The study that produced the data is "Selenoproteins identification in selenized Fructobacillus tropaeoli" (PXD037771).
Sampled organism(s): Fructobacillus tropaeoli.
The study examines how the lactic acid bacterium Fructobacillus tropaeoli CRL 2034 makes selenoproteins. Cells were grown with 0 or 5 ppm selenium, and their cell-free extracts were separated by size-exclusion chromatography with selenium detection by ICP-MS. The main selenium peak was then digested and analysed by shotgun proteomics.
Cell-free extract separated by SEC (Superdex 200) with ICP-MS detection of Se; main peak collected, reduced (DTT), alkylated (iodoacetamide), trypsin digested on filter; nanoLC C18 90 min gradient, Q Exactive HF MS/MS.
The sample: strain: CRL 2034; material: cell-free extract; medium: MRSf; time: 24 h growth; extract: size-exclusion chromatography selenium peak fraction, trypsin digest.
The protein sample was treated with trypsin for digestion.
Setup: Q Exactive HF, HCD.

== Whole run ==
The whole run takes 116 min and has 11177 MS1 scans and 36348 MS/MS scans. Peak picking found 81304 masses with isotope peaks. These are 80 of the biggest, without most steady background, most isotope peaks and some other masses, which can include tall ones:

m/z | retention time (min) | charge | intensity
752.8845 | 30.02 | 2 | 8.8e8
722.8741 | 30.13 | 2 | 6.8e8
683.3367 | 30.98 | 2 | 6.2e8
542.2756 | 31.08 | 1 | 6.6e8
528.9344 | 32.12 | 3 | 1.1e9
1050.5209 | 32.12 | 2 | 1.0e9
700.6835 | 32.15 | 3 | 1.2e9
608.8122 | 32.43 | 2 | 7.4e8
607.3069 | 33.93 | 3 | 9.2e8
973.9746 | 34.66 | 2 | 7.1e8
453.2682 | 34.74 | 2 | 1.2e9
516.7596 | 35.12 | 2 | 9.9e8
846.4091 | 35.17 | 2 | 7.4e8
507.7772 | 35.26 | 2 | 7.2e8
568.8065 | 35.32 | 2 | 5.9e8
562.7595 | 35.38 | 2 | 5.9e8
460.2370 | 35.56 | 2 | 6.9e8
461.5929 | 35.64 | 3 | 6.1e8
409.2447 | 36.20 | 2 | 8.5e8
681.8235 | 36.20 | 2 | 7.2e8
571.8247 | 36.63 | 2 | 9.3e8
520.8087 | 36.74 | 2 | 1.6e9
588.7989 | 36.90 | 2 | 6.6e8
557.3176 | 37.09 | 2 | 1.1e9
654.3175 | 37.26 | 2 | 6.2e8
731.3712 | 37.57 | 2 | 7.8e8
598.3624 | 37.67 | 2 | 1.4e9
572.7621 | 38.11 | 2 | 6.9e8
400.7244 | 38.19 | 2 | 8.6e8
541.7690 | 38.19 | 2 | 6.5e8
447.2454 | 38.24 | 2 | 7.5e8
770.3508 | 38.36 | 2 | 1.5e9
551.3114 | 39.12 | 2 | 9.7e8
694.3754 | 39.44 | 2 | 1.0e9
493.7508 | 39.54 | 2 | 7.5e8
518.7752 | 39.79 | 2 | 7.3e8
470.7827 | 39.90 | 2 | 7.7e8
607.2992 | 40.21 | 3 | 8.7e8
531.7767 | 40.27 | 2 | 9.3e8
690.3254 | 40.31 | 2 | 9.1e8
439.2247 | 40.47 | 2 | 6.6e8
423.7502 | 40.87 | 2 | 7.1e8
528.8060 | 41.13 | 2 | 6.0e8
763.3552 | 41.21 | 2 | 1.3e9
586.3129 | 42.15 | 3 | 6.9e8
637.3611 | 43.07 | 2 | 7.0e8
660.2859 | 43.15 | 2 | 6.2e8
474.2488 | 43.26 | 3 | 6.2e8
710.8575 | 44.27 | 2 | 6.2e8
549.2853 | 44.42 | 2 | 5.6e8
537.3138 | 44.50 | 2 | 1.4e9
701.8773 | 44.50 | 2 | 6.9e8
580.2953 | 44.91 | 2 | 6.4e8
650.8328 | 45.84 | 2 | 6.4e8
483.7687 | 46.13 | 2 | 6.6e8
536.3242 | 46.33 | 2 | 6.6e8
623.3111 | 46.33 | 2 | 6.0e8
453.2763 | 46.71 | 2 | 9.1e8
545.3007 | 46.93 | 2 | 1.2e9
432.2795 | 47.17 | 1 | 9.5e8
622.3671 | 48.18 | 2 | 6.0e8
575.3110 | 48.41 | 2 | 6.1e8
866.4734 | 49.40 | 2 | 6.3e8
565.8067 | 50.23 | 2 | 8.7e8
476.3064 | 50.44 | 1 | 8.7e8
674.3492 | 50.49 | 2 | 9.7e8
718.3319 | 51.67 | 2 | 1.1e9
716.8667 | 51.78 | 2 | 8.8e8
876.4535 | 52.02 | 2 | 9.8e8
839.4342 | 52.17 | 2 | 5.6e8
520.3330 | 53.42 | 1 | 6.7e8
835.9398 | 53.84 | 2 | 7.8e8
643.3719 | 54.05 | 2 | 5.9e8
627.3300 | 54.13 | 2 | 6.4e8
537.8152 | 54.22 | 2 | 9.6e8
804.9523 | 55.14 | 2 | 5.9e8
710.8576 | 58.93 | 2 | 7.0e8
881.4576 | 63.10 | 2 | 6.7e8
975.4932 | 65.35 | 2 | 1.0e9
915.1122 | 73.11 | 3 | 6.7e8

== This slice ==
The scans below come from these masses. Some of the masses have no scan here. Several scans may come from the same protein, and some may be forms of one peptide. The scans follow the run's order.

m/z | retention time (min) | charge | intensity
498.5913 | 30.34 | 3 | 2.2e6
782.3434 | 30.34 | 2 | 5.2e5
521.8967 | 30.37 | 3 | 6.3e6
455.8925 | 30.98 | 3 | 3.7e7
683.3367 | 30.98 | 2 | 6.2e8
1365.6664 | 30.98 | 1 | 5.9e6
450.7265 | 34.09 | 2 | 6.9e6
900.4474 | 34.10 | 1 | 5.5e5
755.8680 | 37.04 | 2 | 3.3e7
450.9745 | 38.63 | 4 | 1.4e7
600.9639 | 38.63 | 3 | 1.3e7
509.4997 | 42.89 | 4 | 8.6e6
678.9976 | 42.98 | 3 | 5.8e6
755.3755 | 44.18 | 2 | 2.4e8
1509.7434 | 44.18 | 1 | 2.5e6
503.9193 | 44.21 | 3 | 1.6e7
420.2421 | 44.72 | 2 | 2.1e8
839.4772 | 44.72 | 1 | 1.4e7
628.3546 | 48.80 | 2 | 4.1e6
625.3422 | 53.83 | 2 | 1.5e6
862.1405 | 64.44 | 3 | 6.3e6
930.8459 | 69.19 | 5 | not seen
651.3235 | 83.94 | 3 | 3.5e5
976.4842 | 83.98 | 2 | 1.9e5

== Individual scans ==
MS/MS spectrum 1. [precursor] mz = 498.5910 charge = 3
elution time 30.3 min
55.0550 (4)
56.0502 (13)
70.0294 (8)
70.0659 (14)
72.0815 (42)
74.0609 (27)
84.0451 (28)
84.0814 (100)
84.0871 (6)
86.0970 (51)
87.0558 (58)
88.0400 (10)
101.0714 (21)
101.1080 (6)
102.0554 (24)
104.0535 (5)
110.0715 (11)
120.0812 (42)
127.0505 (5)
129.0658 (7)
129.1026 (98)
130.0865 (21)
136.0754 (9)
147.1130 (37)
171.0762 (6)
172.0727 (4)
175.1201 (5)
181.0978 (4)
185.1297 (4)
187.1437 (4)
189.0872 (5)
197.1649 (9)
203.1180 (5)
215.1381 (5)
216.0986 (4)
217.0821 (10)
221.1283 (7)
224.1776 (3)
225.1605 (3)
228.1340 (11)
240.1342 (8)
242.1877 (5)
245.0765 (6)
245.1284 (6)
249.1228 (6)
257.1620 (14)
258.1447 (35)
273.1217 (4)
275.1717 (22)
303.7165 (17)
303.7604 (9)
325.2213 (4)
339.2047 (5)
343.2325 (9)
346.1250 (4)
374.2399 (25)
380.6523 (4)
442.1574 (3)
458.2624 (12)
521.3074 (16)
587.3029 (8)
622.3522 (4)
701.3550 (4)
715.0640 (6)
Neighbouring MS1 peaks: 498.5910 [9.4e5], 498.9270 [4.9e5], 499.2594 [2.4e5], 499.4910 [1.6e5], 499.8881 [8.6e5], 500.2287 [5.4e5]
Plausible peptides:
1. KITDENGNTFVQK (prob. 0.99)
From: Uncharacterized protein (FTRO_0310020, A0A3F3H498)
Matched peaks:
55.0550 (4) n/a
56.0502 (13) n/a
70.0294 (8) n/a
70.0659 (14) n/a
72.0815 (42) immonium V
74.0609 (27) y1++
84.0451 (28) immonium E-H2O
84.0814 (100) immonium K-NH3
84.0871 (6) n/a
86.0970 (51) immonium L/I
87.0558 (58) immonium N
88.0400 (10) immonium D
101.0714 (21) immonium Q
101.1080 (6) a1+
102.0554 (24) immonium E
104.0535 (5) n/a
110.0715 (11) n/a
120.0812 (42) immonium F
127.0505 (5) n/a
129.0658 (7) n/a
129.1026 (98) y1-H2O+
130.0865 (21) y1-NH3+
136.0754 (9) n/a
147.1130 (37) y1+
171.0762 (6) n/a
172.0727 (4) n/a
175.1201 (5) n/a
181.0978 (4) n/a
185.1297 (4) n/a
187.1437 (4) n/a
189.0872 (5) n/a
197.1649 (9) n/a
203.1180 (5) n/a
215.1381 (5) n/a
216.0986 (4) n/a
217.0821 (10) n/a
221.1283 (7) n/a
224.1776 (3) b2-H2O+
225.1605 (3) b2-NH3+
228.1340 (11) n/a
240.1342 (8) n/a
242.1877 (5) b2+
245.0765 (6) n/a
245.1284 (6) n/a
249.1228 (6) n/a
257.1620 (14) y2-H2O+
258.1447 (35) y2-NH3+
273.1217 (4) internal-GNT
275.1717 (22) y2+
303.7165 (17) n/a
303.7604 (9) n/a
325.2213 (4) b3-H2O+
339.2047 (5) n/a
343.2325 (9) b3+
346.1250 (4) internal-TDE
374.2399 (25) y3+
380.6523 (4) n/a
442.1574 (3) n/a
458.2624 (12) b4+
521.3074 (16) y4+
587.3029 (8) b5+
622.3522 (4) y5+
701.3550 (4) b6+
715.0640 (6) n/a

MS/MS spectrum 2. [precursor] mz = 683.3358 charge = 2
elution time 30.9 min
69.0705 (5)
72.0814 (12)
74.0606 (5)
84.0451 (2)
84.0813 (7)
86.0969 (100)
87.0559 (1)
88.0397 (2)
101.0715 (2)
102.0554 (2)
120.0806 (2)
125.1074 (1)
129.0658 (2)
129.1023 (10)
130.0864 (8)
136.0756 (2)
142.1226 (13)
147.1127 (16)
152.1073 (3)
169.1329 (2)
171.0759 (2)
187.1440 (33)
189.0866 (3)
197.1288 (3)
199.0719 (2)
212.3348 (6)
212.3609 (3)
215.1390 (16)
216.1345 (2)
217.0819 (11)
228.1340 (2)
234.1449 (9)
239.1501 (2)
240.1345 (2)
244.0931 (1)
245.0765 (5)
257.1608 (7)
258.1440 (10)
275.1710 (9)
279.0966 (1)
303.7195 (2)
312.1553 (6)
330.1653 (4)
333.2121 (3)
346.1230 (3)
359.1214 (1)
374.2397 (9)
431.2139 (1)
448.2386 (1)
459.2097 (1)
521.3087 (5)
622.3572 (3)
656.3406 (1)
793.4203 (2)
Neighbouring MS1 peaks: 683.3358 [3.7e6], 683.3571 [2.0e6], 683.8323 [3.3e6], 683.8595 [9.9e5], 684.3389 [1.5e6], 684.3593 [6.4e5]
Against scan 1, this peptide measures about 128.09 Da lighter. The peaks in common include scan 1's y1+, y2+, y3+, y4+ and y5+. Shifted by that mass: that scan's b3+ to 215.1390 (b2+ here), b4+ to 330.1653 (b3+ here), b5+ to 459.2097 (b4+ here).
Plausible peptides:
1. ITDENGNTFVQK (prob. 0.99)
From: Uncharacterized protein (FTRO_0310020, A0A3F3H498)
Matched peaks:
69.0705 (5) n/a
72.0814 (12) immonium V
74.0606 (5) immonium T
84.0451 (2) immonium E-H2O
84.0813 (7) immonium K-NH3
86.0969 (100) immonium L/I
87.0559 (1) immonium N
88.0397 (2) immonium D
101.0715 (2) immonium Q
102.0554 (2) immonium E
120.0806 (2) immonium F
125.1074 (1) n/a
129.0658 (2) n/a
129.1023 (10) y1-H2O+
130.0864 (8) y1-NH3+
136.0756 (2) n/a
142.1226 (13) n/a
147.1127 (16) y1+
152.1073 (3) n/a
169.1329 (2) n/a
171.0759 (2) n/a
187.1440 (33) a2+
189.0866 (3) internal-TD-CO
197.1288 (3) b2-H2O+
199.0719 (2) internal-TD-H2O
212.3348 (6) n/a
212.3609 (3) n/a
215.1390 (16) b2+
216.1345 (2) n/a
217.0819 (11) internal-TD
228.1340 (2) internal-VQ
234.1449 (9) n/a
239.1501 (2) n/a
240.1345 (2) n/a
244.0931 (1) internal-EN
245.0765 (5) internal-DE
257.1608 (7) y2-H2O+
258.1440 (10) y2-NH3+
275.1710 (9) y2+
279.0966 (1) n/a
303.7195 (2) n/a
312.1553 (6) b3-H2O+
330.1653 (4) b3+
333.2121 (3) n/a
346.1230 (3) internal-TDE
359.1214 (1) internal-DEN
374.2397 (9) y3+
431.2139 (1) a4+
448.2386 (1) n/a
459.2097 (1) b4+
521.3087 (5) y4+
622.3572 (3) y5+
656.3406 (1) n/a
793.4203 (2) y7+

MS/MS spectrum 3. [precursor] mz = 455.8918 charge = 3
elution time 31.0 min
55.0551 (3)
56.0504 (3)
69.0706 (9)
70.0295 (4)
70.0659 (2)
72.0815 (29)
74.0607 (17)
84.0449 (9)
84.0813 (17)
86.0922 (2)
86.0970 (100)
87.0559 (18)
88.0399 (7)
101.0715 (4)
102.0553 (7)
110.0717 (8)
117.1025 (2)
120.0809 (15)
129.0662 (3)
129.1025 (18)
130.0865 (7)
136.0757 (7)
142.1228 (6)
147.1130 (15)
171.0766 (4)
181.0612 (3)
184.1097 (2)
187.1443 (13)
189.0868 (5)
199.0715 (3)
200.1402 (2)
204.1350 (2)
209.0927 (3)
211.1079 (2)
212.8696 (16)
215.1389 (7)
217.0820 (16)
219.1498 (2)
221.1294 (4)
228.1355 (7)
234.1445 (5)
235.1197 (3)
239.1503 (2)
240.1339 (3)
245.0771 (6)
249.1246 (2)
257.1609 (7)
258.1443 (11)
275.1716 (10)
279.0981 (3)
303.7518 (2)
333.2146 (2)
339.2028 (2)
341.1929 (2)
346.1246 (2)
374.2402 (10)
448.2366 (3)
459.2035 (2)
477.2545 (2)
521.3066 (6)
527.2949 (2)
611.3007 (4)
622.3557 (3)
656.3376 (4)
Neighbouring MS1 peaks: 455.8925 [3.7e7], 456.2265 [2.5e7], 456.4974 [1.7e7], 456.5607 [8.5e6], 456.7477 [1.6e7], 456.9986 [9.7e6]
Same neutral mass as scan 2, in a different charge state and at about the same time. Shared peaks include scan 2's b2+, b4+, y1+, y2+, y3+, y4+ and y5+.
Plausible peptides:
1. ITDENGNTFVQK (prob. 0.99)
From: Uncharacterized protein (FTRO_0310020, A0A3F3H498)
Matched peaks:
55.0551 (3) n/a
56.0504 (3) n/a
69.0706 (9) n/a
70.0295 (4) n/a
70.0659 (2) n/a
72.0815 (29) immonium V
74.0607 (17) y1++
84.0449 (9) immonium E-H2O
84.0813 (17) immonium K-NH3
86.0922 (2) n/a
86.0970 (100) immonium L/I
87.0559 (18) immonium N
88.0399 (7) immonium D
101.0715 (4) immonium Q
102.0553 (7) immonium E
110.0717 (8) n/a
117.1025 (2) n/a
120.0809 (15) immonium F
129.0662 (3) n/a
129.1025 (18) y1-H2O+
130.0865 (7) y1-NH3+
136.0757 (7) n/a
142.1228 (6) n/a
147.1130 (15) y1+
171.0766 (4) n/a
181.0612 (3) n/a
184.1097 (2) n/a
187.1443 (13) a2+
189.0868 (5) internal-TD-CO
199.0715 (3) internal-TD-H2O
200.1402 (2) internal-VQ-CO
204.1350 (2) n/a
209.0927 (3) n/a
211.1079 (2) n/a
212.8696 (16) n/a
215.1389 (7) b2+
217.0820 (16) internal-TD
219.1498 (2) n/a
221.1294 (4) internal-TF-CO
228.1355 (7) internal-VQ
234.1445 (5) n/a
235.1197 (3) n/a
239.1503 (2) n/a
240.1339 (3) n/a
245.0771 (6) internal-DE
249.1246 (2) internal-TF
257.1609 (7) y2-H2O+
258.1443 (11) y2-NH3+
275.1716 (10) y2+
279.0981 (3) n/a
303.7518 (2) n/a
333.2146 (2) n/a
339.2028 (2) n/a
341.1929 (2) n/a
346.1246 (2) internal-TDE
374.2402 (10) y3+
448.2366 (3) n/a
459.2035 (2) b4+
477.2545 (2) n/a
521.3066 (6) y4+
527.2949 (2) n/a
611.3007 (4) n/a
622.3557 (3) y5+
656.3376 (4) n/a
Probably mixed in: LREQEVYDVSK/3 at m/z 455.91, with y2+ at 234.1445; y3+ at 333.2146; b4+ at 527.2949; y5+ at 611.3007; b5+ at 656.3376

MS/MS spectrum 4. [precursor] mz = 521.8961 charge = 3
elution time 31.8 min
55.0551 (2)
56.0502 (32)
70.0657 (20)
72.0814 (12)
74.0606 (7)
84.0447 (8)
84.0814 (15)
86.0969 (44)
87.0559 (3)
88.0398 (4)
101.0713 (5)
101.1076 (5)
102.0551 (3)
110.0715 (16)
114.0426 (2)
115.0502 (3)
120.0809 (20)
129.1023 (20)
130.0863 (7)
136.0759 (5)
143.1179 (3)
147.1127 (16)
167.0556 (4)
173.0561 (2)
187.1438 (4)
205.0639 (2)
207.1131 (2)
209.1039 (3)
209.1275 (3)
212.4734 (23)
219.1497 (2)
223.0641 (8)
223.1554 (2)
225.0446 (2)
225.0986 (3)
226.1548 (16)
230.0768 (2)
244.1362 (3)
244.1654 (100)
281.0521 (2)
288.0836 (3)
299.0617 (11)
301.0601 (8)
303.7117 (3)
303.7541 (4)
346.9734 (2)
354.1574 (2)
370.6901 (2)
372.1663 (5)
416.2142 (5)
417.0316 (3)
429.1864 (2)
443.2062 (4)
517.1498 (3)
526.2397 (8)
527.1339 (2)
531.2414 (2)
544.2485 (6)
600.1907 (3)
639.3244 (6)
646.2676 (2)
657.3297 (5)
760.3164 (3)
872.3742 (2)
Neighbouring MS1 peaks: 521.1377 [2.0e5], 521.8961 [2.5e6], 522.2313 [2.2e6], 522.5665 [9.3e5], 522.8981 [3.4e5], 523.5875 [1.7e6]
Plausible peptides:
1. FSHATIM[Oxidation]GGDN[Deamidated]GDPK (prob. 0.99)
From: Uncharacterized protein (FTRO_0310020, A0A3F3H498)
Matched peaks:
55.0551 (2) n/a
56.0502 (32) n/a
70.0657 (20) immonium P
72.0814 (12) n/a
74.0606 (7) y1++
84.0447 (8) n/a
84.0814 (15) immonium K-NH3
86.0969 (44) immonium L/I
87.0559 (3) internal-GG-CO
88.0398 (4) immonium D
101.0713 (5) n/a
101.1076 (5) immonium K
102.0551 (3) n/a
110.0715 (16) immonium H
114.0426 (2) n/a
115.0502 (3) internal-GG
120.0809 (20) immonium F
129.1023 (20) y1-H2O+
130.0863 (7) y1-NH3+
136.0759 (5) n/a
143.1179 (3) n/a
147.1127 (16) y1+
167.0556 (4) n/a
173.0561 (2) internal-GD
187.1438 (4) n/a
205.0639 (2) internal-M[Oxidation]G
207.1131 (2) a2+
209.1039 (3) internal-HA
209.1275 (3) n/a
212.4734 (23) n/a
219.1497 (2) n/a
223.0641 (8) n/a
223.1554 (2) n/a
225.0446 (2) n/a
225.0986 (3) internal-SH
226.1548 (16) y2-H2O+
230.0768 (2) internal-GGD
244.1362 (3) n/a
244.1654 (100) y2+
281.0521 (2) n/a
288.0836 (3) internal-GDN[Deamidated]
299.0617 (11) n/a
301.0601 (8) n/a
303.7117 (3) n/a
303.7541 (4) n/a
346.9734 (2) n/a
354.1574 (2) b3-H2O+
370.6901 (2) n/a
372.1663 (5) b3+
416.2142 (5) y4+
417.0316 (3) n/a
429.1864 (2) n/a
443.2062 (4) b4+
517.1498 (3) n/a
526.2397 (8) b5-H2O+
527.1339 (2) n/a
531.2414 (2) y5+
544.2485 (6) b5+
600.1907 (3) n/a
639.3244 (6) b6-H2O+
646.2676 (2) y6+
657.3297 (5) b6+
760.3164 (3) y8+
872.3742 (2) n/a

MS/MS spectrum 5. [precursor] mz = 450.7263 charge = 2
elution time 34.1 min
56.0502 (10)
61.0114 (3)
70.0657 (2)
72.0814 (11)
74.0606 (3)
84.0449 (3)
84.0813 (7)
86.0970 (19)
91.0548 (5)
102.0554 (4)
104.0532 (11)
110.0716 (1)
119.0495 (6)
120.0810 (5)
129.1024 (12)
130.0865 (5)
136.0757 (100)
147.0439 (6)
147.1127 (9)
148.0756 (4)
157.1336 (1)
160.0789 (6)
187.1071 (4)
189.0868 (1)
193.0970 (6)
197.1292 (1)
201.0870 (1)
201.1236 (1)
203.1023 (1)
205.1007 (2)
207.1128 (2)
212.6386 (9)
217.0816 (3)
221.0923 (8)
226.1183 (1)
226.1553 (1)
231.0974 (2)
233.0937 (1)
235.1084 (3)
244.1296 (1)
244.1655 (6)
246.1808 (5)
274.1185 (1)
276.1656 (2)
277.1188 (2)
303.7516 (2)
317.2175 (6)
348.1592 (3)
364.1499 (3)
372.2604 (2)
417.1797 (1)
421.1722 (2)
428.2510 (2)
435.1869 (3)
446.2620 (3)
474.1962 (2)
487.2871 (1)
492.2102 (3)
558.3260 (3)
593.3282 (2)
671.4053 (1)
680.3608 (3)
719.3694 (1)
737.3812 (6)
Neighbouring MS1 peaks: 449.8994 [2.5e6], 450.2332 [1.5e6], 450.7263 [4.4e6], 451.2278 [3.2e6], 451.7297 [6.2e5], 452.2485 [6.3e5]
Plausible peptides:
1. YGSFEAVK (prob. 0.99)
From: ATPase component (CcmA) (R53137_KAKDMLNK_01185, A0ABM9MYA3)
Matched peaks:
56.0502 (10) n/a
61.0114 (3) n/a
70.0657 (2) n/a
72.0814 (11) immonium V
74.0606 (3) n/a
84.0449 (3) immonium E-H2O
84.0813 (7) immonium K-NH3
86.0970 (19) n/a
91.0548 (5) n/a
102.0554 (4) immonium E
104.0532 (11) n/a
110.0716 (1) n/a
119.0495 (6) n/a
120.0810 (5) immonium F
129.1024 (12) y1-H2O+
130.0865 (5) y1-NH3+
136.0757 (100) immonium Y
147.0439 (6) n/a
147.1127 (9) y1+
148.0756 (4) n/a
157.1336 (1) n/a
160.0789 (6) n/a
187.1071 (4) n/a
189.0868 (1) n/a
193.0970 (6) a2+
197.1292 (1) n/a
201.0870 (1) internal-EA
201.1236 (1) n/a
203.1023 (1) n/a
205.1007 (2) n/a
207.1128 (2) internal-SF-CO
212.6386 (9) n/a
217.0816 (3) n/a
221.0923 (8) b2+
226.1183 (1) n/a
226.1553 (1) n/a
231.0974 (2) n/a
233.0937 (1) n/a
235.1084 (3) internal-SF
244.1296 (1) n/a
244.1655 (6) n/a
246.1808 (5) y2+
274.1185 (1) n/a
276.1656 (2) n/a
277.1188 (2) internal-FE
303.7516 (2) n/a
317.2175 (6) y3+
348.1592 (3) n/a
364.1499 (3) internal-SFE
372.2604 (2) n/a
417.1797 (1) n/a
421.1722 (2) internal-GSFE
428.2510 (2) y4-H2O+
435.1869 (3) internal-SFEA
446.2620 (3) y4+
474.1962 (2) n/a
487.2871 (1) n/a
492.2102 (3) n/a
558.3260 (3) n/a
593.3282 (2) y5+
671.4053 (1) n/a
680.3608 (3) y6+
719.3694 (1) y7-H2O+
737.3812 (6) y7+

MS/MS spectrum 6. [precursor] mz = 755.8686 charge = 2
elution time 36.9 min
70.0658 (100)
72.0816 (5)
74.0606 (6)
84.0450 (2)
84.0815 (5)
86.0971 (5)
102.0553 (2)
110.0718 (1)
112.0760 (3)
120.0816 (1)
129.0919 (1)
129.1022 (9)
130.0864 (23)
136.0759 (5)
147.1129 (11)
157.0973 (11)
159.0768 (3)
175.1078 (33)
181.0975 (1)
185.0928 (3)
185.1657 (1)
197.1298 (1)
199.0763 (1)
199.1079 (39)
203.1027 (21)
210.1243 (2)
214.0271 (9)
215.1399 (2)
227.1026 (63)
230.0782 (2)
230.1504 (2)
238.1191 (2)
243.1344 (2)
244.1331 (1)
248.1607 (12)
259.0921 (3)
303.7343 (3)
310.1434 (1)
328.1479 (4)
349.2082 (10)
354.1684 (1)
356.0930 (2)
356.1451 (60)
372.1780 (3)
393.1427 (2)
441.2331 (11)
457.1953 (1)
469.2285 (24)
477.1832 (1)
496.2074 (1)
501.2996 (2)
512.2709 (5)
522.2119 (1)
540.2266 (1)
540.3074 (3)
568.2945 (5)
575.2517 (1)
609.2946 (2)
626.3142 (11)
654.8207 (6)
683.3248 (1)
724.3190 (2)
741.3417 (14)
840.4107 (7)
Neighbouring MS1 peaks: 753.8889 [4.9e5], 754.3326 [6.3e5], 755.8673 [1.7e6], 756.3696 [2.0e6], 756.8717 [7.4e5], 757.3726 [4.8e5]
Plausible peptides:
1. TTPEEIVN[Deamidated]NYTTK (prob. 0.98)
From: Uncharacterized protein (FTRO_0310020, A0A3F3H498)
Matched peaks:
70.0658 (100) immonium P
72.0816 (5) immonium V
74.0606 (6) a1+
84.0450 (2) immonium E-H2O
84.0815 (5) immonium K-NH3
86.0971 (5) immonium L/I
102.0553 (2) immonium E
110.0718 (1) n/a
112.0760 (3) n/a
120.0816 (1) n/a
129.0919 (1) n/a
129.1022 (9) y1-H2O+
130.0864 (23) y1-NH3+
136.0759 (5) immonium Y
147.1129 (11) y1+
157.0973 (11) n/a
159.0768 (3) n/a
175.1078 (33) a2+
181.0975 (1) internal-TP-H2O
185.0928 (3) b2-H2O+
185.1657 (1) n/a
197.1298 (1) n/a
199.0763 (1) n/a
199.1079 (39) internal-TP
203.1027 (21) b2+
210.1243 (2) n/a
214.0271 (9) n/a
215.1399 (2) internal-EI-CO
227.1026 (63) internal-PE
230.0782 (2) internal-N[Deamidated]N
230.1504 (2) y2-H2O+
238.1191 (2) n/a
243.1344 (2) internal-EI
244.1331 (1) n/a
248.1607 (12) y2+
259.0921 (3) internal-EE
303.7343 (3) n/a
310.1434 (1) n/a
328.1479 (4) internal-TPE
349.2082 (10) y3+
354.1684 (1) internal-EEI-H2O
356.0930 (2) n/a
356.1451 (60) internal-PEE
372.1780 (3) internal-EEI
393.1427 (2) internal-N[Deamidated]NY
441.2331 (11) n/a
457.1953 (1) internal-TPEE
469.2285 (24) internal-PEEI
477.1832 (1) n/a
496.2074 (1) n/a
501.2996 (2) n/a
512.2709 (5) y4+
522.2119 (1) n/a
540.2266 (1) b5-H2O+
540.3074 (3) n/a
568.2945 (5) internal-PEEIV
575.2517 (1) n/a
609.2946 (2) n/a
626.3142 (11) y5+
654.8207 (6) y11++
683.3248 (1) internal-PEEIVN[Deamidated]
724.3190 (2) y6-NH3+
741.3417 (14) y6+
840.4107 (7) y7+

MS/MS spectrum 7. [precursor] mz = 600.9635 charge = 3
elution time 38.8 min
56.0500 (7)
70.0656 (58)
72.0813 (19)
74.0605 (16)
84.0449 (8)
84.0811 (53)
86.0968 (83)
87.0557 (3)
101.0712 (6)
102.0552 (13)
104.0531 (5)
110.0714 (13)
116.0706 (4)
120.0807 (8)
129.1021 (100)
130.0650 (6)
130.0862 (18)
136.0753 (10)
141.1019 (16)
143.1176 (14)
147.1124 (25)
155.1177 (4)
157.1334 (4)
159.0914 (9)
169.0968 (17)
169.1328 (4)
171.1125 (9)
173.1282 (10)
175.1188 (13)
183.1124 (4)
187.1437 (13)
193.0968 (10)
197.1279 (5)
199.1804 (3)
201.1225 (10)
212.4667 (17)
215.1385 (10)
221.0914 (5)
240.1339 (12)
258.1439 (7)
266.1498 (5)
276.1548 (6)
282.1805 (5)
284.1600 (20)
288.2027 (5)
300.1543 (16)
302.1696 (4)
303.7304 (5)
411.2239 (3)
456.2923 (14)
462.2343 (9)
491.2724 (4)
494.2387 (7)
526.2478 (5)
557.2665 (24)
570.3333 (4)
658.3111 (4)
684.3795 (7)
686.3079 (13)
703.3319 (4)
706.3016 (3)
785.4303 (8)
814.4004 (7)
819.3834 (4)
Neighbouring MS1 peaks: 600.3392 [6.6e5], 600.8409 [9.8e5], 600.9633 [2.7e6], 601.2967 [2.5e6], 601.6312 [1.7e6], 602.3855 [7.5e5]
Plausible peptides:
1. GIRDDEKPALEDWEK (prob. 0.99)
From: D-lactate dehydrogenase (FTRO_0060350, A0A3F3HFV6)
Matched peaks:
56.0500 (7) n/a
70.0656 (58) immonium P
72.0813 (19) n/a
74.0605 (16) y1++
84.0449 (8) immonium E-H2O
84.0811 (53) immonium K-NH3
86.0968 (83) immonium L/I
87.0557 (3) n/a
101.0712 (6) n/a
102.0552 (13) immonium E
104.0531 (5) n/a
110.0714 (13) n/a
116.0706 (4) n/a
120.0807 (8) n/a
129.1021 (100) y1-H2O+
130.0650 (6) n/a
130.0862 (18) y1-NH3+
136.0753 (10) n/a
141.1019 (16) n/a
143.1176 (14) a2+
147.1124 (25) y1+
155.1177 (4) n/a
157.1334 (4) n/a
159.0914 (9) immonium W
169.0968 (17) n/a
169.1328 (4) n/a
171.1125 (9) b2+
173.1282 (10) n/a
175.1188 (13) n/a
183.1124 (4) n/a
187.1437 (13) n/a
193.0968 (10) n/a
197.1279 (5) n/a
199.1804 (3) n/a
201.1225 (10) n/a
212.4667 (17) n/a
215.1385 (10) n/a
221.0914 (5) n/a
240.1339 (12) n/a
258.1439 (7) y2-H2O+
266.1498 (5) n/a
276.1548 (6) y2+
282.1805 (5) internal-PAL
284.1600 (20) n/a
288.2027 (5) n/a
300.1543 (16) n/a
302.1696 (4) n/a
303.7304 (5) n/a
411.2239 (3) internal-PALE
456.2923 (14) n/a
462.2343 (9) y3+
491.2724 (4) n/a
494.2387 (7) y8++
526.2478 (5) internal-PALED
557.2665 (24) b5+
570.3333 (4) n/a
658.3111 (4) a6+
684.3795 (7) n/a
686.3079 (13) b6+
703.3319 (4) n/a
706.3016 (3) y5+
785.4303 (8) n/a
814.4004 (7) b7+
819.3834 (4) y6+

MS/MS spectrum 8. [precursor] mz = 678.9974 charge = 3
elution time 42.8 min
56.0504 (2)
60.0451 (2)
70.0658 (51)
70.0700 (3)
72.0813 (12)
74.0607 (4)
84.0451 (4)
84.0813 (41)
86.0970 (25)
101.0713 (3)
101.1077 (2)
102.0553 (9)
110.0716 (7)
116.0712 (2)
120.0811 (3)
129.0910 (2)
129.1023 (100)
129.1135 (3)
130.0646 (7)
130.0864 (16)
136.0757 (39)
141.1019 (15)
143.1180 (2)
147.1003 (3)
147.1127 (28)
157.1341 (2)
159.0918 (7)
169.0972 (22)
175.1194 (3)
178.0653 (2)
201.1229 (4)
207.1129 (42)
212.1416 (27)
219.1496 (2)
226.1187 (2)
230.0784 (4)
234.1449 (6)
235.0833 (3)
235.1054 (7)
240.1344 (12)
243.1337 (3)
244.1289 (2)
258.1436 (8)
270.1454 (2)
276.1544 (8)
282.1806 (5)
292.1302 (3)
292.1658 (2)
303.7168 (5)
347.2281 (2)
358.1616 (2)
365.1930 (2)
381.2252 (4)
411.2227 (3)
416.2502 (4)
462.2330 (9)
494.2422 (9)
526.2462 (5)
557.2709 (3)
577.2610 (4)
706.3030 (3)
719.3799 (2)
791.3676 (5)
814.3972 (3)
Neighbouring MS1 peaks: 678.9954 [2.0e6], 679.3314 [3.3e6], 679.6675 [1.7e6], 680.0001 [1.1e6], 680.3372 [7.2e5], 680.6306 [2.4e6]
Against scan 7, this peptide measures about 234.10 Da heavier. The peaks in common include scan 7's y1+, y1++, y2+, y3+, y5+ and y8++. Moved by the same mass: scan 7's b5+ to 791.3676 (b7+ here).
Plausible peptides:
1. AYGIRDDEKPALEDWEK (prob. 0.99)
From: D-lactate dehydrogenase (FTRO_0060350, A0A3F3HFV6)
Matched peaks:
56.0504 (2) n/a
60.0451 (2) n/a
70.0658 (51) immonium P
70.0700 (3) n/a
72.0813 (12) n/a
74.0607 (4) y1++
84.0451 (4) immonium E-H2O
84.0813 (41) immonium K-NH3
86.0970 (25) immonium L/I
101.0713 (3) n/a
101.1077 (2) immonium K
102.0553 (9) immonium E
110.0716 (7) n/a
116.0712 (2) n/a
120.0811 (3) n/a
129.0910 (2) n/a
129.1023 (100) y1-H2O+
129.1135 (3) immonium R
130.0646 (7) n/a
130.0864 (16) y1-NH3+
136.0757 (39) immonium Y
141.1019 (15) internal-PA-CO
143.1180 (2) n/a
147.1003 (3) n/a
147.1127 (28) y1+
157.1341 (2) n/a
159.0918 (7) immonium W
169.0972 (22) internal-PA
175.1194 (3) n/a
178.0653 (2) n/a
201.1229 (4) n/a
207.1129 (42) a2+
212.1416 (27) n/a
219.1496 (2) n/a
226.1187 (2) n/a
230.0784 (4) n/a
234.1449 (6) n/a
235.0833 (3) n/a
235.1054 (7) b2+
240.1344 (12) n/a
243.1337 (3) internal-LE
244.1289 (2) n/a
258.1436 (8) y2-H2O+
270.1454 (2) n/a
276.1544 (8) y2+
282.1806 (5) internal-PAL
292.1302 (3) b3+
292.1658 (2) n/a
303.7168 (5) n/a
347.2281 (2) n/a
358.1616 (2) internal-LED
365.1930 (2) n/a
381.2252 (4) n/a
411.2227 (3) internal-PALE
416.2502 (4) n/a
462.2330 (9) y3+
494.2422 (9) y8++
526.2462 (5) internal-PALED
557.2709 (3) n/a
577.2610 (4) y4+
706.3030 (3) y5+
719.3799 (2) n/a
791.3676 (5) b7+
814.3972 (3) n/a

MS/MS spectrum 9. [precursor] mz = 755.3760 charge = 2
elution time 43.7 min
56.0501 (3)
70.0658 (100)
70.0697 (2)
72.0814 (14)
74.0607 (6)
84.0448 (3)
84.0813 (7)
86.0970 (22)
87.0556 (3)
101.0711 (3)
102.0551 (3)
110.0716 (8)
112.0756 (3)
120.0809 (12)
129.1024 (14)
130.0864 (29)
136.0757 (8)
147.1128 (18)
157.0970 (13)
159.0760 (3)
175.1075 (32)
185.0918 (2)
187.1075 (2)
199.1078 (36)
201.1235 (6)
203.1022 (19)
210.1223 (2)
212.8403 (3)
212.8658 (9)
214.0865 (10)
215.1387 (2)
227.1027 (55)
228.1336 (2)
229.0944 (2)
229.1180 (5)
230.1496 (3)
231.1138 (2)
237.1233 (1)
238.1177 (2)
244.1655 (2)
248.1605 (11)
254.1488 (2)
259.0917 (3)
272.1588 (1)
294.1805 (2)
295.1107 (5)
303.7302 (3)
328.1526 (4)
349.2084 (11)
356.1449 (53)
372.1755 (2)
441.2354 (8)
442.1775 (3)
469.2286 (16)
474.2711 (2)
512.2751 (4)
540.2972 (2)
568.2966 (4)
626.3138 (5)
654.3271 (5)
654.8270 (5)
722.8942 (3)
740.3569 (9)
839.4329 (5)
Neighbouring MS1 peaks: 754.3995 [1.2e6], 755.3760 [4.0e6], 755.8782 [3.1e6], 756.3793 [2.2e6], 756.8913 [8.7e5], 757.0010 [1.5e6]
Against scan 6, this peptide measures about 0.99 Da lighter. The peaks in common include that scan's b2+, y1+, y2+, y3+, y4+ and y5+. Moved by the same mass, divided by the ion's charge: scan 6's y6+ to 740.3569, y7+ to 839.4329, y11++ to 654.3271.
Plausible peptides:
1. TTPEEIVNNYTTK (prob. 0.99)
From: Uncharacterized protein (FTRO_0310020, A0A3F3H498)
Matched peaks:
56.0501 (3) n/a
70.0658 (100) immonium P
70.0697 (2) n/a
72.0814 (14) immonium V
74.0607 (6) a1+
84.0448 (3) immonium E-H2O
84.0813 (7) immonium K-NH3
86.0970 (22) immonium L/I
87.0556 (3) immonium N
101.0711 (3) n/a
102.0551 (3) immonium E
110.0716 (8) n/a
112.0756 (3) n/a
120.0809 (12) n/a
129.1024 (14) y1-H2O+
130.0864 (29) y1-NH3+
136.0757 (8) immonium Y
147.1128 (18) y1+
157.0970 (13) n/a
159.0760 (3) n/a
175.1075 (32) a2+
185.0918 (2) b2-H2O+
187.1075 (2) n/a
199.1078 (36) internal-TP
201.1235 (6) n/a
203.1022 (19) b2+
210.1223 (2) n/a
212.8403 (3) n/a
212.8658 (9) n/a
214.0865 (10) n/a
215.1387 (2) n/a
227.1027 (55) internal-PE
228.1336 (2) n/a
229.0944 (2) internal-NN
229.1180 (5) n/a
230.1496 (3) y2-H2O+
231.1138 (2) n/a
237.1233 (1) n/a
238.1177 (2) n/a
244.1655 (2) n/a
248.1605 (11) y2+
254.1488 (2) n/a
259.0917 (3) internal-EE
272.1588 (1) a3+
294.1805 (2) n/a
295.1107 (5) n/a
303.7302 (3) n/a
328.1526 (4) internal-TPE
349.2084 (11) y3+
356.1449 (53) internal-PEE
372.1755 (2) internal-EEI
441.2354 (8) n/a
442.1775 (3) n/a
469.2286 (16) internal-PEEI
474.2711 (2) n/a
512.2751 (4) y4+
540.2972 (2) n/a
568.2966 (4) internal-PEEIV
626.3138 (5) y5+
654.3271 (5) y11++
654.8270 (5) y11++ isotope
722.8942 (3) n/a
740.3569 (9) y6+
839.4329 (5) y7+

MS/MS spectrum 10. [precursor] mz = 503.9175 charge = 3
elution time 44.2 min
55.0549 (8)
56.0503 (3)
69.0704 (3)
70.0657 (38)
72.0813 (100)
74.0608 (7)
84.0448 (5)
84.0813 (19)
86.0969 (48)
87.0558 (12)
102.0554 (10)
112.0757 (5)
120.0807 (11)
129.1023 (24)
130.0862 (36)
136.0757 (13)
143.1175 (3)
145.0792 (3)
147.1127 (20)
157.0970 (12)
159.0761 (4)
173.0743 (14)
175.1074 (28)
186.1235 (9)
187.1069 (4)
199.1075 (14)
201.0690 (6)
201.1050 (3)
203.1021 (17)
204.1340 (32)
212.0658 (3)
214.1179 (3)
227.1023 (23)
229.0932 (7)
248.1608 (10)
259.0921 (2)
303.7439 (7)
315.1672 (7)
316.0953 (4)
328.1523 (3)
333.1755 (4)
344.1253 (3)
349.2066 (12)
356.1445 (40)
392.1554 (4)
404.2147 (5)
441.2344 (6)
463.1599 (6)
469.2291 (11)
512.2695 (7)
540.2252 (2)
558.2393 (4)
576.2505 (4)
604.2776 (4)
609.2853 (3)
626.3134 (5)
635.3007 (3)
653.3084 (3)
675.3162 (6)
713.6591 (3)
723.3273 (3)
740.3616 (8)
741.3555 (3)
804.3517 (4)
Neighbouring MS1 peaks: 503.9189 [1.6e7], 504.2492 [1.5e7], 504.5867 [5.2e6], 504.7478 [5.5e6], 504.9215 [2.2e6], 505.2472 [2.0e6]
Same neutral mass as scan 9, in a different charge state and at about the same time. The peaks in common include scan 9's b2+, y1+, y2+, y3+, y4+, y5+ and y6+.
Plausible peptides:
1. TTPEEIVNNYTTK (prob. 0.99)
From: Uncharacterized protein (FTRO_0310020, A0A3F3H498)
Matched peaks:
55.0549 (8) n/a
56.0503 (3) n/a
69.0704 (3) n/a
70.0657 (38) immonium P
72.0813 (100) immonium V
74.0608 (7) y1++
84.0448 (5) immonium E-H2O
84.0813 (19) immonium K-NH3
86.0969 (48) immonium L/I
87.0558 (12) immonium N
102.0554 (10) immonium E
112.0757 (5) n/a
120.0807 (11) n/a
129.1023 (24) y1-H2O+
130.0862 (36) y1-NH3+
136.0757 (13) immonium Y
143.1175 (3) n/a
145.0792 (3) n/a
147.1127 (20) y1+
157.0970 (12) n/a
159.0761 (4) n/a
173.0743 (14) n/a
175.1074 (28) y3++
186.1235 (9) internal-VN-CO
187.1069 (4) n/a
199.1075 (14) internal-TP
201.0690 (6) n/a
201.1050 (3) n/a
203.1021 (17) b2+
204.1340 (32) n/a
212.0658 (3) n/a
214.1179 (3) internal-VN
227.1023 (23) internal-PE
229.0932 (7) internal-NN
248.1608 (10) y2+
259.0921 (2) internal-EE
303.7439 (7) n/a
315.1672 (7) n/a
316.0953 (4) n/a
328.1523 (3) internal-TPE
333.1755 (4) n/a
344.1253 (3) n/a
349.2066 (12) y3+
356.1445 (40) internal-PEE
392.1554 (4) internal-NNY
404.2147 (5) n/a
441.2344 (6) n/a
463.1599 (6) n/a
469.2291 (11) internal-PEEI
512.2695 (7) y4+
540.2252 (2) b5-H2O+
558.2393 (4) b5+
576.2505 (4) n/a
604.2776 (4) n/a
609.2853 (3) y5-NH3+
626.3134 (5) y5+
635.3007 (3) n/a
653.3084 (3) b6-H2O+
675.3162 (6) n/a
713.6591 (3) n/a
723.3273 (3) y6-NH3+
740.3616 (8) y6+
741.3555 (3) n/a
804.3517 (4) n/a

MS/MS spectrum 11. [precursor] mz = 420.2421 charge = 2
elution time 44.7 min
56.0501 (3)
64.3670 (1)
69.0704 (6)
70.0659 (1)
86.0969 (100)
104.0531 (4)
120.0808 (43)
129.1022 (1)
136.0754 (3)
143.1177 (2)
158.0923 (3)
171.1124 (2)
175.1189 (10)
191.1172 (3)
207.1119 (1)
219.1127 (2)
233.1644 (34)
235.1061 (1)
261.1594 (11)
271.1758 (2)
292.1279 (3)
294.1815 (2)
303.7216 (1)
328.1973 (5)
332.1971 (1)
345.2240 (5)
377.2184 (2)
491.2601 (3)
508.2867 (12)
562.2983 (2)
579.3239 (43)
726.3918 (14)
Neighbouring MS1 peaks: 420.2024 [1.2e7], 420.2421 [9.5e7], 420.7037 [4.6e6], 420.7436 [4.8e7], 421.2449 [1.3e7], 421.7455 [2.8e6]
Plausible peptides:
1. IFAYGIR (prob. 0.99)
From: D-lactate dehydrogenase (FTRO_0060350, A0A3F3HFV6)
Matched peaks:
56.0501 (3) n/a
64.3670 (1) n/a
69.0704 (6) n/a
70.0659 (1) n/a
86.0969 (100) immonium L/I
104.0531 (4) n/a
120.0808 (43) immonium F
129.1022 (1) n/a
136.0754 (3) immonium Y
143.1177 (2) internal-GI-CO
158.0923 (3) y1-NH3+
171.1124 (2) internal-GI
175.1189 (10) y1+
191.1172 (3) internal-FA-CO
207.1119 (1) internal-AY-CO
219.1127 (2) internal-FA
233.1644 (34) a2+
235.1061 (1) internal-AY
261.1594 (11) b2+
271.1758 (2) y2-NH3+
292.1279 (3) internal-AYG
294.1815 (2) n/a
303.7216 (1) n/a
328.1973 (5) y3-NH3+
332.1971 (1) b3+
345.2240 (5) y3+
377.2184 (2) n/a
491.2601 (3) y4-NH3+
508.2867 (12) y4+
562.2983 (2) y5-NH3+
579.3239 (43) y5+
726.3918 (14) y6+

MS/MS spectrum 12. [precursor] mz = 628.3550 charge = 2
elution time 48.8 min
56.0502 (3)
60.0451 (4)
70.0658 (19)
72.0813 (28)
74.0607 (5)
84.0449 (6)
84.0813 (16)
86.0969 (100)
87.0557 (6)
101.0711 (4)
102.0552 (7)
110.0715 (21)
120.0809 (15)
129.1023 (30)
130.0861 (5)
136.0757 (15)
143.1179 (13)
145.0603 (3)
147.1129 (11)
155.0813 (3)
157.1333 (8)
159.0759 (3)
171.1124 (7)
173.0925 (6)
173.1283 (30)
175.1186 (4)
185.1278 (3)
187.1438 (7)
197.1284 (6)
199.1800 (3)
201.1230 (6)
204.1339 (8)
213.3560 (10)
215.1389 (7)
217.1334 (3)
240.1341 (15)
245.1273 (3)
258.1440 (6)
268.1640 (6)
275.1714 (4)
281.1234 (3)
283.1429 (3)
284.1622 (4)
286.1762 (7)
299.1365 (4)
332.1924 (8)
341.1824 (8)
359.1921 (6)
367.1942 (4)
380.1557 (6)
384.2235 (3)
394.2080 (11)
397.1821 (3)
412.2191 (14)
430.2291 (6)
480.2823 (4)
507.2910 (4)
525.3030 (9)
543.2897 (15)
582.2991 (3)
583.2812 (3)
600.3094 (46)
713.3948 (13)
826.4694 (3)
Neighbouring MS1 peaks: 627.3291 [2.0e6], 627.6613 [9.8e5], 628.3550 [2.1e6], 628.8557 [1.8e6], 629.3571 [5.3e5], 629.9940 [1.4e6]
Plausible peptides:
1. GSLTALLGPNGAGK (prob. 0.99)
From: ATPase component (CcmA) (R53137_KAKDMLNK_01185, A0ABM9MYA3)
Matched peaks:
56.0502 (3) n/a
60.0451 (4) immonium S
70.0658 (19) immonium P
72.0813 (28) n/a
74.0607 (5) immonium T
84.0449 (6) n/a
84.0813 (16) immonium K-NH3
86.0969 (100) immonium L/I
87.0557 (6) immonium N
101.0711 (4) n/a
102.0552 (7) n/a
110.0715 (21) n/a
120.0809 (15) n/a
129.1023 (30) y1-H2O+
130.0861 (5) y1-NH3+
136.0757 (15) n/a
143.1179 (13) internal-LG-CO
145.0603 (3) b2+
147.1129 (11) y1+
155.0813 (3) internal-GP
157.1333 (8) internal-AL-CO
159.0759 (3) n/a
171.1124 (7) internal-LG
173.0925 (6) internal-TA
173.1283 (30) internal-SL-CO
175.1186 (4) n/a
185.1278 (3) internal-AL
187.1438 (7) internal-LT-CO
197.1284 (6) internal-LT-H2O
199.1800 (3) n/a
201.1230 (6) internal-SL
204.1339 (8) y2+
213.3560 (10) n/a
215.1389 (7) internal-LT
217.1334 (3) n/a
240.1341 (15) b3-H2O+
245.1273 (3) n/a
258.1440 (6) b3+
268.1640 (6) internal-LGP
275.1714 (4) y3+
281.1234 (3) n/a
283.1429 (3) n/a
284.1622 (4) n/a
286.1762 (7) internal-LTA
299.1365 (4) n/a
332.1924 (8) y4+
341.1824 (8) b4-H2O+
359.1921 (6) b4+
367.1942 (4) n/a
380.1557 (6) n/a
384.2235 (3) n/a
394.2080 (11) n/a
397.1821 (3) internal-PNGAG
412.2191 (14) b5-H2O+
430.2291 (6) b5+
480.2823 (4) n/a
507.2910 (4) n/a
525.3030 (9) b6-H2O+
543.2897 (15) y6+
582.2991 (3) n/a
583.2812 (3) y7-NH3+
600.3094 (46) y7+
713.3948 (13) y8+
826.4694 (3) y9+

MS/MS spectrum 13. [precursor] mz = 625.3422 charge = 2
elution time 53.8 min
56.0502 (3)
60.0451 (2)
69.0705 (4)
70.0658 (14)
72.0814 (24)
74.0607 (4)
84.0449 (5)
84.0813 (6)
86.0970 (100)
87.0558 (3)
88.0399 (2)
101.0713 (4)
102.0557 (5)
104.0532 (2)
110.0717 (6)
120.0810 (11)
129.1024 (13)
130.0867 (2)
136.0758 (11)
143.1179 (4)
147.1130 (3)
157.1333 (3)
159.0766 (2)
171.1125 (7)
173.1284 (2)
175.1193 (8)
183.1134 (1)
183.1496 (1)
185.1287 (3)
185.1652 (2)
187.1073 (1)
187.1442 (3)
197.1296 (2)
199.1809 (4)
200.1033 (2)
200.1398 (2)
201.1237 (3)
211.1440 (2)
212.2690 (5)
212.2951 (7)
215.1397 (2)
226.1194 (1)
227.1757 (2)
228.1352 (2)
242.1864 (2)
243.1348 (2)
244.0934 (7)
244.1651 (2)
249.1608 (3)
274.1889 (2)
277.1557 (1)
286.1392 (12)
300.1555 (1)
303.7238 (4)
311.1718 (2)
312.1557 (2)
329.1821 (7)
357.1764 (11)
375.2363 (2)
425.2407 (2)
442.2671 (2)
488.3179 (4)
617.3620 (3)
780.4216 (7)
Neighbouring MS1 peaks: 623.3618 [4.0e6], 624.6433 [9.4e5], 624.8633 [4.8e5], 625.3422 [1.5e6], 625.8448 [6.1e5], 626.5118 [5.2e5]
Plausible peptides:
1. IGDAIYELTVR (prob. 0.99)
From: Mini-ribonuclease 3 (mrnC, A0A3F3H2Q4)
Matched peaks:
56.0502 (3) n/a
60.0451 (2) n/a
69.0705 (4) n/a
70.0658 (14) n/a
72.0814 (24) immonium V
74.0607 (4) immonium T
84.0449 (5) immonium E-H2O
84.0813 (6) n/a
86.0970 (100) immonium L/I
87.0558 (3) n/a
88.0399 (2) immonium D
101.0713 (4) n/a
102.0557 (5) immonium E
104.0532 (2) n/a
110.0717 (6) n/a
120.0810 (11) n/a
129.1024 (13) n/a
130.0867 (2) n/a
136.0758 (11) immonium Y
143.1179 (4) a2+
147.1130 (3) n/a
157.1333 (3) internal-AI-CO
159.0766 (2) n/a
171.1125 (7) b2+
173.1284 (2) internal-TV-CO
175.1193 (8) y1+
183.1134 (1) internal-TV-H2O
183.1496 (1) n/a
185.1287 (3) internal-AI
185.1652 (2) n/a
187.1073 (1) n/a
187.1442 (3) internal-LT-CO
197.1296 (2) internal-LT-H2O
199.1809 (4) n/a
200.1033 (2) n/a
200.1398 (2) n/a
201.1237 (3) internal-TV
211.1440 (2) n/a
212.2690 (5) n/a
212.2951 (7) n/a
215.1397 (2) internal-LT
226.1194 (1) n/a
227.1757 (2) n/a
228.1352 (2) n/a
242.1864 (2) n/a
243.1348 (2) internal-EL
244.0934 (7) internal-GDA
244.1651 (2) n/a
249.1608 (3) internal-IY-CO
274.1889 (2) y2+
277.1557 (1) internal-IY
286.1392 (12) b3+
300.1555 (1) internal-DAI
303.7238 (4) n/a
311.1718 (2) n/a
312.1557 (2) n/a
329.1821 (7) a4+
357.1764 (11) b4+
375.2363 (2) y3+
425.2407 (2) n/a
442.2671 (2) n/a
488.3179 (4) y4+
617.3620 (3) y5+
780.4216 (7) y6+

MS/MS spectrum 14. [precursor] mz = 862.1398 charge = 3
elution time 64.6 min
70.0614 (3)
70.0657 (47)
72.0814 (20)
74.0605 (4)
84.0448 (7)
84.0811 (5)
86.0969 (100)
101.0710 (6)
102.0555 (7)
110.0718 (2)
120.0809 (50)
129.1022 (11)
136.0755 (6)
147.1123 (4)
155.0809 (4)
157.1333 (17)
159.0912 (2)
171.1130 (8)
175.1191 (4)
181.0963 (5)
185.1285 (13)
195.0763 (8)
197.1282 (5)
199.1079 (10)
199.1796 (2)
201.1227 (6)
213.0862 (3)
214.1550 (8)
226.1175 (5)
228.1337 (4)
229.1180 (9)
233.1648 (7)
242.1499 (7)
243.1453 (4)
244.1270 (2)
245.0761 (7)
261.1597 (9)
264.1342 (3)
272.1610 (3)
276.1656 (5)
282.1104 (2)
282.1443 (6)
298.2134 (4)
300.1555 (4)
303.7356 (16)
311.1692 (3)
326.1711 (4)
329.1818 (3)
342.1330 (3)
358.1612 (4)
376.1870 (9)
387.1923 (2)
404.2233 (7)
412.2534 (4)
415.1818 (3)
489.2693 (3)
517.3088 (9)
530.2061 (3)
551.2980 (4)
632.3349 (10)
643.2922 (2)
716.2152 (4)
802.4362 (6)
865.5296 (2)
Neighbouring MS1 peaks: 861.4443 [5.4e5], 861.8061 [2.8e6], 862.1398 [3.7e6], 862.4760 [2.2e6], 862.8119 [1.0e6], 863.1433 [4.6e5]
Plausible peptides:
1. ALLNKPDILFLDEPTTGLDIQTR with an M+1 precursor (prob. 0.99)
From: ATPase component (CcmA) (R53137_KAKDMLNK_01185, A0ABM9MYA3)
Matched peaks:
70.0614 (3) n/a
70.0657 (47) immonium P
72.0814 (20) n/a
74.0605 (4) immonium T
84.0448 (7) immonium E-H2O
84.0811 (5) immonium K-NH3
86.0969 (100) immonium L/I
101.0710 (6) immonium Q
102.0555 (7) immonium E
110.0718 (2) n/a
120.0809 (50) immonium F
129.1022 (11) n/a
136.0755 (6) n/a
147.1123 (4) n/a
155.0809 (4) n/a
157.1333 (17) a2+
159.0912 (2) n/a
171.1130 (8) internal-GL
175.1191 (4) y1+
181.0963 (5) internal-PT-H2O
185.1285 (13) b2+
195.0763 (8) n/a
197.1282 (5) n/a
199.1079 (10) internal-PT
199.1796 (2) n/a
201.1227 (6) internal-DI-CO
213.0862 (3) internal-PD
214.1550 (8) internal-IQ-CO
226.1175 (5) n/a
228.1337 (4) internal-LN
229.1180 (9) internal-DI
233.1648 (7) internal-LF-CO
242.1499 (7) internal-IQ
243.1453 (4) internal-NK
244.1270 (2) n/a
245.0761 (7) internal-DE
261.1597 (9) internal-LF
264.1342 (3) n/a
272.1610 (3) internal-TGL
276.1656 (5) y2+
282.1104 (2) n/a
282.1443 (6) internal-PTT-H2O
298.2134 (4) b3+
300.1555 (4) internal-PTT
303.7356 (16) n/a
311.1692 (3) n/a
326.1711 (4) internal-PDI
329.1818 (3) n/a
342.1330 (3) n/a
358.1612 (4) internal-LDE
376.1870 (9) internal-FLD
387.1923 (2) y3-NH3+
404.2233 (7) y3+
412.2534 (4) b4+
415.1818 (3) n/a
489.2693 (3) internal-DILF
517.3088 (9) y4+
530.2061 (3) n/a
551.2980 (4) y10++
632.3349 (10) y5+
643.2922 (2) n/a
716.2152 (4) n/a
802.4362 (6) y7+
865.5296 (2) n/a

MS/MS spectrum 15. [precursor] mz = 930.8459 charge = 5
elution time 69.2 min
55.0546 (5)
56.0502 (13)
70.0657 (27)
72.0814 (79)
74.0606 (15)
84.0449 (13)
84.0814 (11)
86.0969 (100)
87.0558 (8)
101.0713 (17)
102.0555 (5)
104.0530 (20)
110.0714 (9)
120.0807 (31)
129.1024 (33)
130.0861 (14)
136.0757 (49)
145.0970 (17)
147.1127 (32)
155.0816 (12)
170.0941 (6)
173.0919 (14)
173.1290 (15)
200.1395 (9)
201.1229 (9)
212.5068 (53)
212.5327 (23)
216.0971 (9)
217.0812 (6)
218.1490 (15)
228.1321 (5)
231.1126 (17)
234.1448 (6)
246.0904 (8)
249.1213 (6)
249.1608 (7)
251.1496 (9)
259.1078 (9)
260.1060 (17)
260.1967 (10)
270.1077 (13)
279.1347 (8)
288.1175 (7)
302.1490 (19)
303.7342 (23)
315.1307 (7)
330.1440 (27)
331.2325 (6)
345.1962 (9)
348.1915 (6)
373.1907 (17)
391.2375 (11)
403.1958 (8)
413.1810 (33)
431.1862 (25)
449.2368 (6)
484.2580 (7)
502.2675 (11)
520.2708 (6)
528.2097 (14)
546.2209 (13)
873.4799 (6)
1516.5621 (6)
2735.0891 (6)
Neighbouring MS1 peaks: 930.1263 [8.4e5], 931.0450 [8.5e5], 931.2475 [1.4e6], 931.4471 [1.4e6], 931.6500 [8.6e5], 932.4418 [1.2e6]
Plausible peptides: no peptide assigned

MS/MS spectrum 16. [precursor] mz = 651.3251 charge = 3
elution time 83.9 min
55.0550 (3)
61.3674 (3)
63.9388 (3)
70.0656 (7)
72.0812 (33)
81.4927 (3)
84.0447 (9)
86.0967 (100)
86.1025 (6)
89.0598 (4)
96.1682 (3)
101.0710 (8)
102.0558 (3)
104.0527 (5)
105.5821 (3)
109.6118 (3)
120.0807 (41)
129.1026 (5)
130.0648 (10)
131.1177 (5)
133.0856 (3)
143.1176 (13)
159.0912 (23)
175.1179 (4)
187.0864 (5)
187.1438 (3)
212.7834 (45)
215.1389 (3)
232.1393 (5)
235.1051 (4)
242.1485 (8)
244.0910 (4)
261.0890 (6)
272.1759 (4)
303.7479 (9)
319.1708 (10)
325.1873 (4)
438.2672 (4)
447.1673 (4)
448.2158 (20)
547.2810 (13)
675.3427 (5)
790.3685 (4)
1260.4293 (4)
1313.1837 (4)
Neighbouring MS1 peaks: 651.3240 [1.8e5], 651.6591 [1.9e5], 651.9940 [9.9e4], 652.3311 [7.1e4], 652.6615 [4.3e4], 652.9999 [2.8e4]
Plausible peptides:
1. LQTIMEWIFDQVESGR (prob. 0.99)
From: Mini-ribonuclease 3 (mrnC, A0A3F3H2Q4)
Matched peaks:
55.0550 (3) n/a
61.3674 (3) n/a
63.9388 (3) n/a
70.0656 (7) n/a
72.0812 (33) immonium V
81.4927 (3) n/a
84.0447 (9) immonium E-H2O
86.0967 (100) immonium L/I
86.1025 (6) n/a
89.0598 (4) n/a
96.1682 (3) n/a
101.0710 (8) immonium Q
102.0558 (3) immonium E
104.0527 (5) immonium M
105.5821 (3) n/a
109.6118 (3) n/a
120.0807 (41) immonium F
129.1026 (5) n/a
130.0648 (10) n/a
131.1177 (5) n/a
133.0856 (3) n/a
143.1176 (13) n/a
159.0912 (23) immonium W
175.1179 (4) y1+
187.0864 (5) n/a
187.1438 (3) internal-TI-CO
212.7834 (45) n/a
215.1389 (3) internal-TI
232.1393 (5) y2+
235.1051 (4) n/a
242.1485 (8) b2+
244.0910 (4) internal-DQ
261.0890 (6) internal-ME
272.1759 (4) n/a
303.7479 (9) n/a
319.1708 (10) y3+
325.1873 (4) b3-H2O+
438.2672 (4) b4-H2O+
447.1673 (4) internal-MEW
448.2158 (20) y4+
547.2810 (13) y5+
675.3427 (5) y6+
790.3685 (4) y7+
1260.4293 (4) n/a
1313.1837 (4) n/a

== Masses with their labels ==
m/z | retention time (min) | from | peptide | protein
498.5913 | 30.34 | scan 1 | KITDENGNTFVQK | Uncharacterized protein (A0A3F3H498)
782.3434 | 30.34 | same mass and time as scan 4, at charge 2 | FSHATIM[Oxidation]GGDN[Deamidated]GDPK | Uncharacterized protein (A0A3F3H498)
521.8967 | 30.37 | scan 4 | FSHATIM[Oxidation]GGDN[Deamidated]GDPK | Uncharacterized protein (A0A3F3H498)
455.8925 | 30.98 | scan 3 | ITDENGNTFVQK | Uncharacterized protein (A0A3F3H498)
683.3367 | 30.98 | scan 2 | ITDENGNTFVQK | Uncharacterized protein (A0A3F3H498)
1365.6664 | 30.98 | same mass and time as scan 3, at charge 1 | ITDENGNTFVQK | Uncharacterized protein (A0A3F3H498)
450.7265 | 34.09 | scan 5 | YGSFEAVK | ATPase component (CcmA) (A0ABM9MYA3)
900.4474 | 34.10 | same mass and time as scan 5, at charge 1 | YGSFEAVK | ATPase component (CcmA) (A0ABM9MYA3)
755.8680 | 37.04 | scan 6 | TTPEEIVN[Deamidated]NYTTK | Uncharacterized protein (A0A3F3H498)
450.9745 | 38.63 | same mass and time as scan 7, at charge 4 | GIRDDEKPALEDWEK | D-lactate dehydrogenase (A0A3F3HFV6)
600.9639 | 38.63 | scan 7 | GIRDDEKPALEDWEK | D-lactate dehydrogenase (A0A3F3HFV6)
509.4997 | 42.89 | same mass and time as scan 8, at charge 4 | AYGIRDDEKPALEDWEK | D-lactate dehydrogenase (A0A3F3HFV6)
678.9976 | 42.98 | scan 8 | AYGIRDDEKPALEDWEK | D-lactate dehydrogenase (A0A3F3HFV6)
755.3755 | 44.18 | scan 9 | TTPEEIVNNYTTK | Uncharacterized protein (A0A3F3H498)
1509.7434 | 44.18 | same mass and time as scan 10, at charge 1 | TTPEEIVNNYTTK | Uncharacterized protein (A0A3F3H498)
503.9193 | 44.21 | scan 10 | TTPEEIVNNYTTK | Uncharacterized protein (A0A3F3H498)
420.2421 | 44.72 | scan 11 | IFAYGIR | D-lactate dehydrogenase (A0A3F3HFV6)
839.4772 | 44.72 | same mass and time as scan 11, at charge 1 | IFAYGIR | D-lactate dehydrogenase (A0A3F3HFV6)
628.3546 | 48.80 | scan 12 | GSLTALLGPNGAGK | ATPase component (CcmA) (A0ABM9MYA3)
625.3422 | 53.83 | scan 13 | IGDAIYELTVR | mrnC
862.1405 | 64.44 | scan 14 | ALLNKPDILFLDEPTTGLDIQTR with an M+1 precursor | ATPase component (CcmA) (A0ABM9MYA3)
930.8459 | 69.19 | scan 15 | unassigned | -
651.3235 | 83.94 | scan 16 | LQTIMEWIFDQVESGR | mrnC
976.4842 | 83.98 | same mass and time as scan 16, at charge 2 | LQTIMEWIFDQVESGR | mrnC

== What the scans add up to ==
- Scans 1, 2, 3, 4, 6, 9 and 10: 4 peptides of Uncharacterized protein (FTRO_0310020, A0A3F3H498). These scans cover residues 4-16, 66-78 and 155-169 of its 183 residues.
- Scans 5, 12 and 14: 3 peptides of ATPase component (CcmA) (R53137_KAKDMLNK_01185, A0ABM9MYA3). These scans cover residues 12-19, 28-41 and 134-156 of its 288 residues.
- Scans 7, 8 and 11: 3 peptides of D-lactate dehydrogenase (FTRO_0060350, A0A3F3HFV6). These scans cover residues 3-21 of its 331 residues.
- Scans 13 and 16: 2 peptides of Mini-ribonuclease 3 (mrnC, A0A3F3H2Q4). These scans cover residues 17-27 and 117-132 of its 136 residues.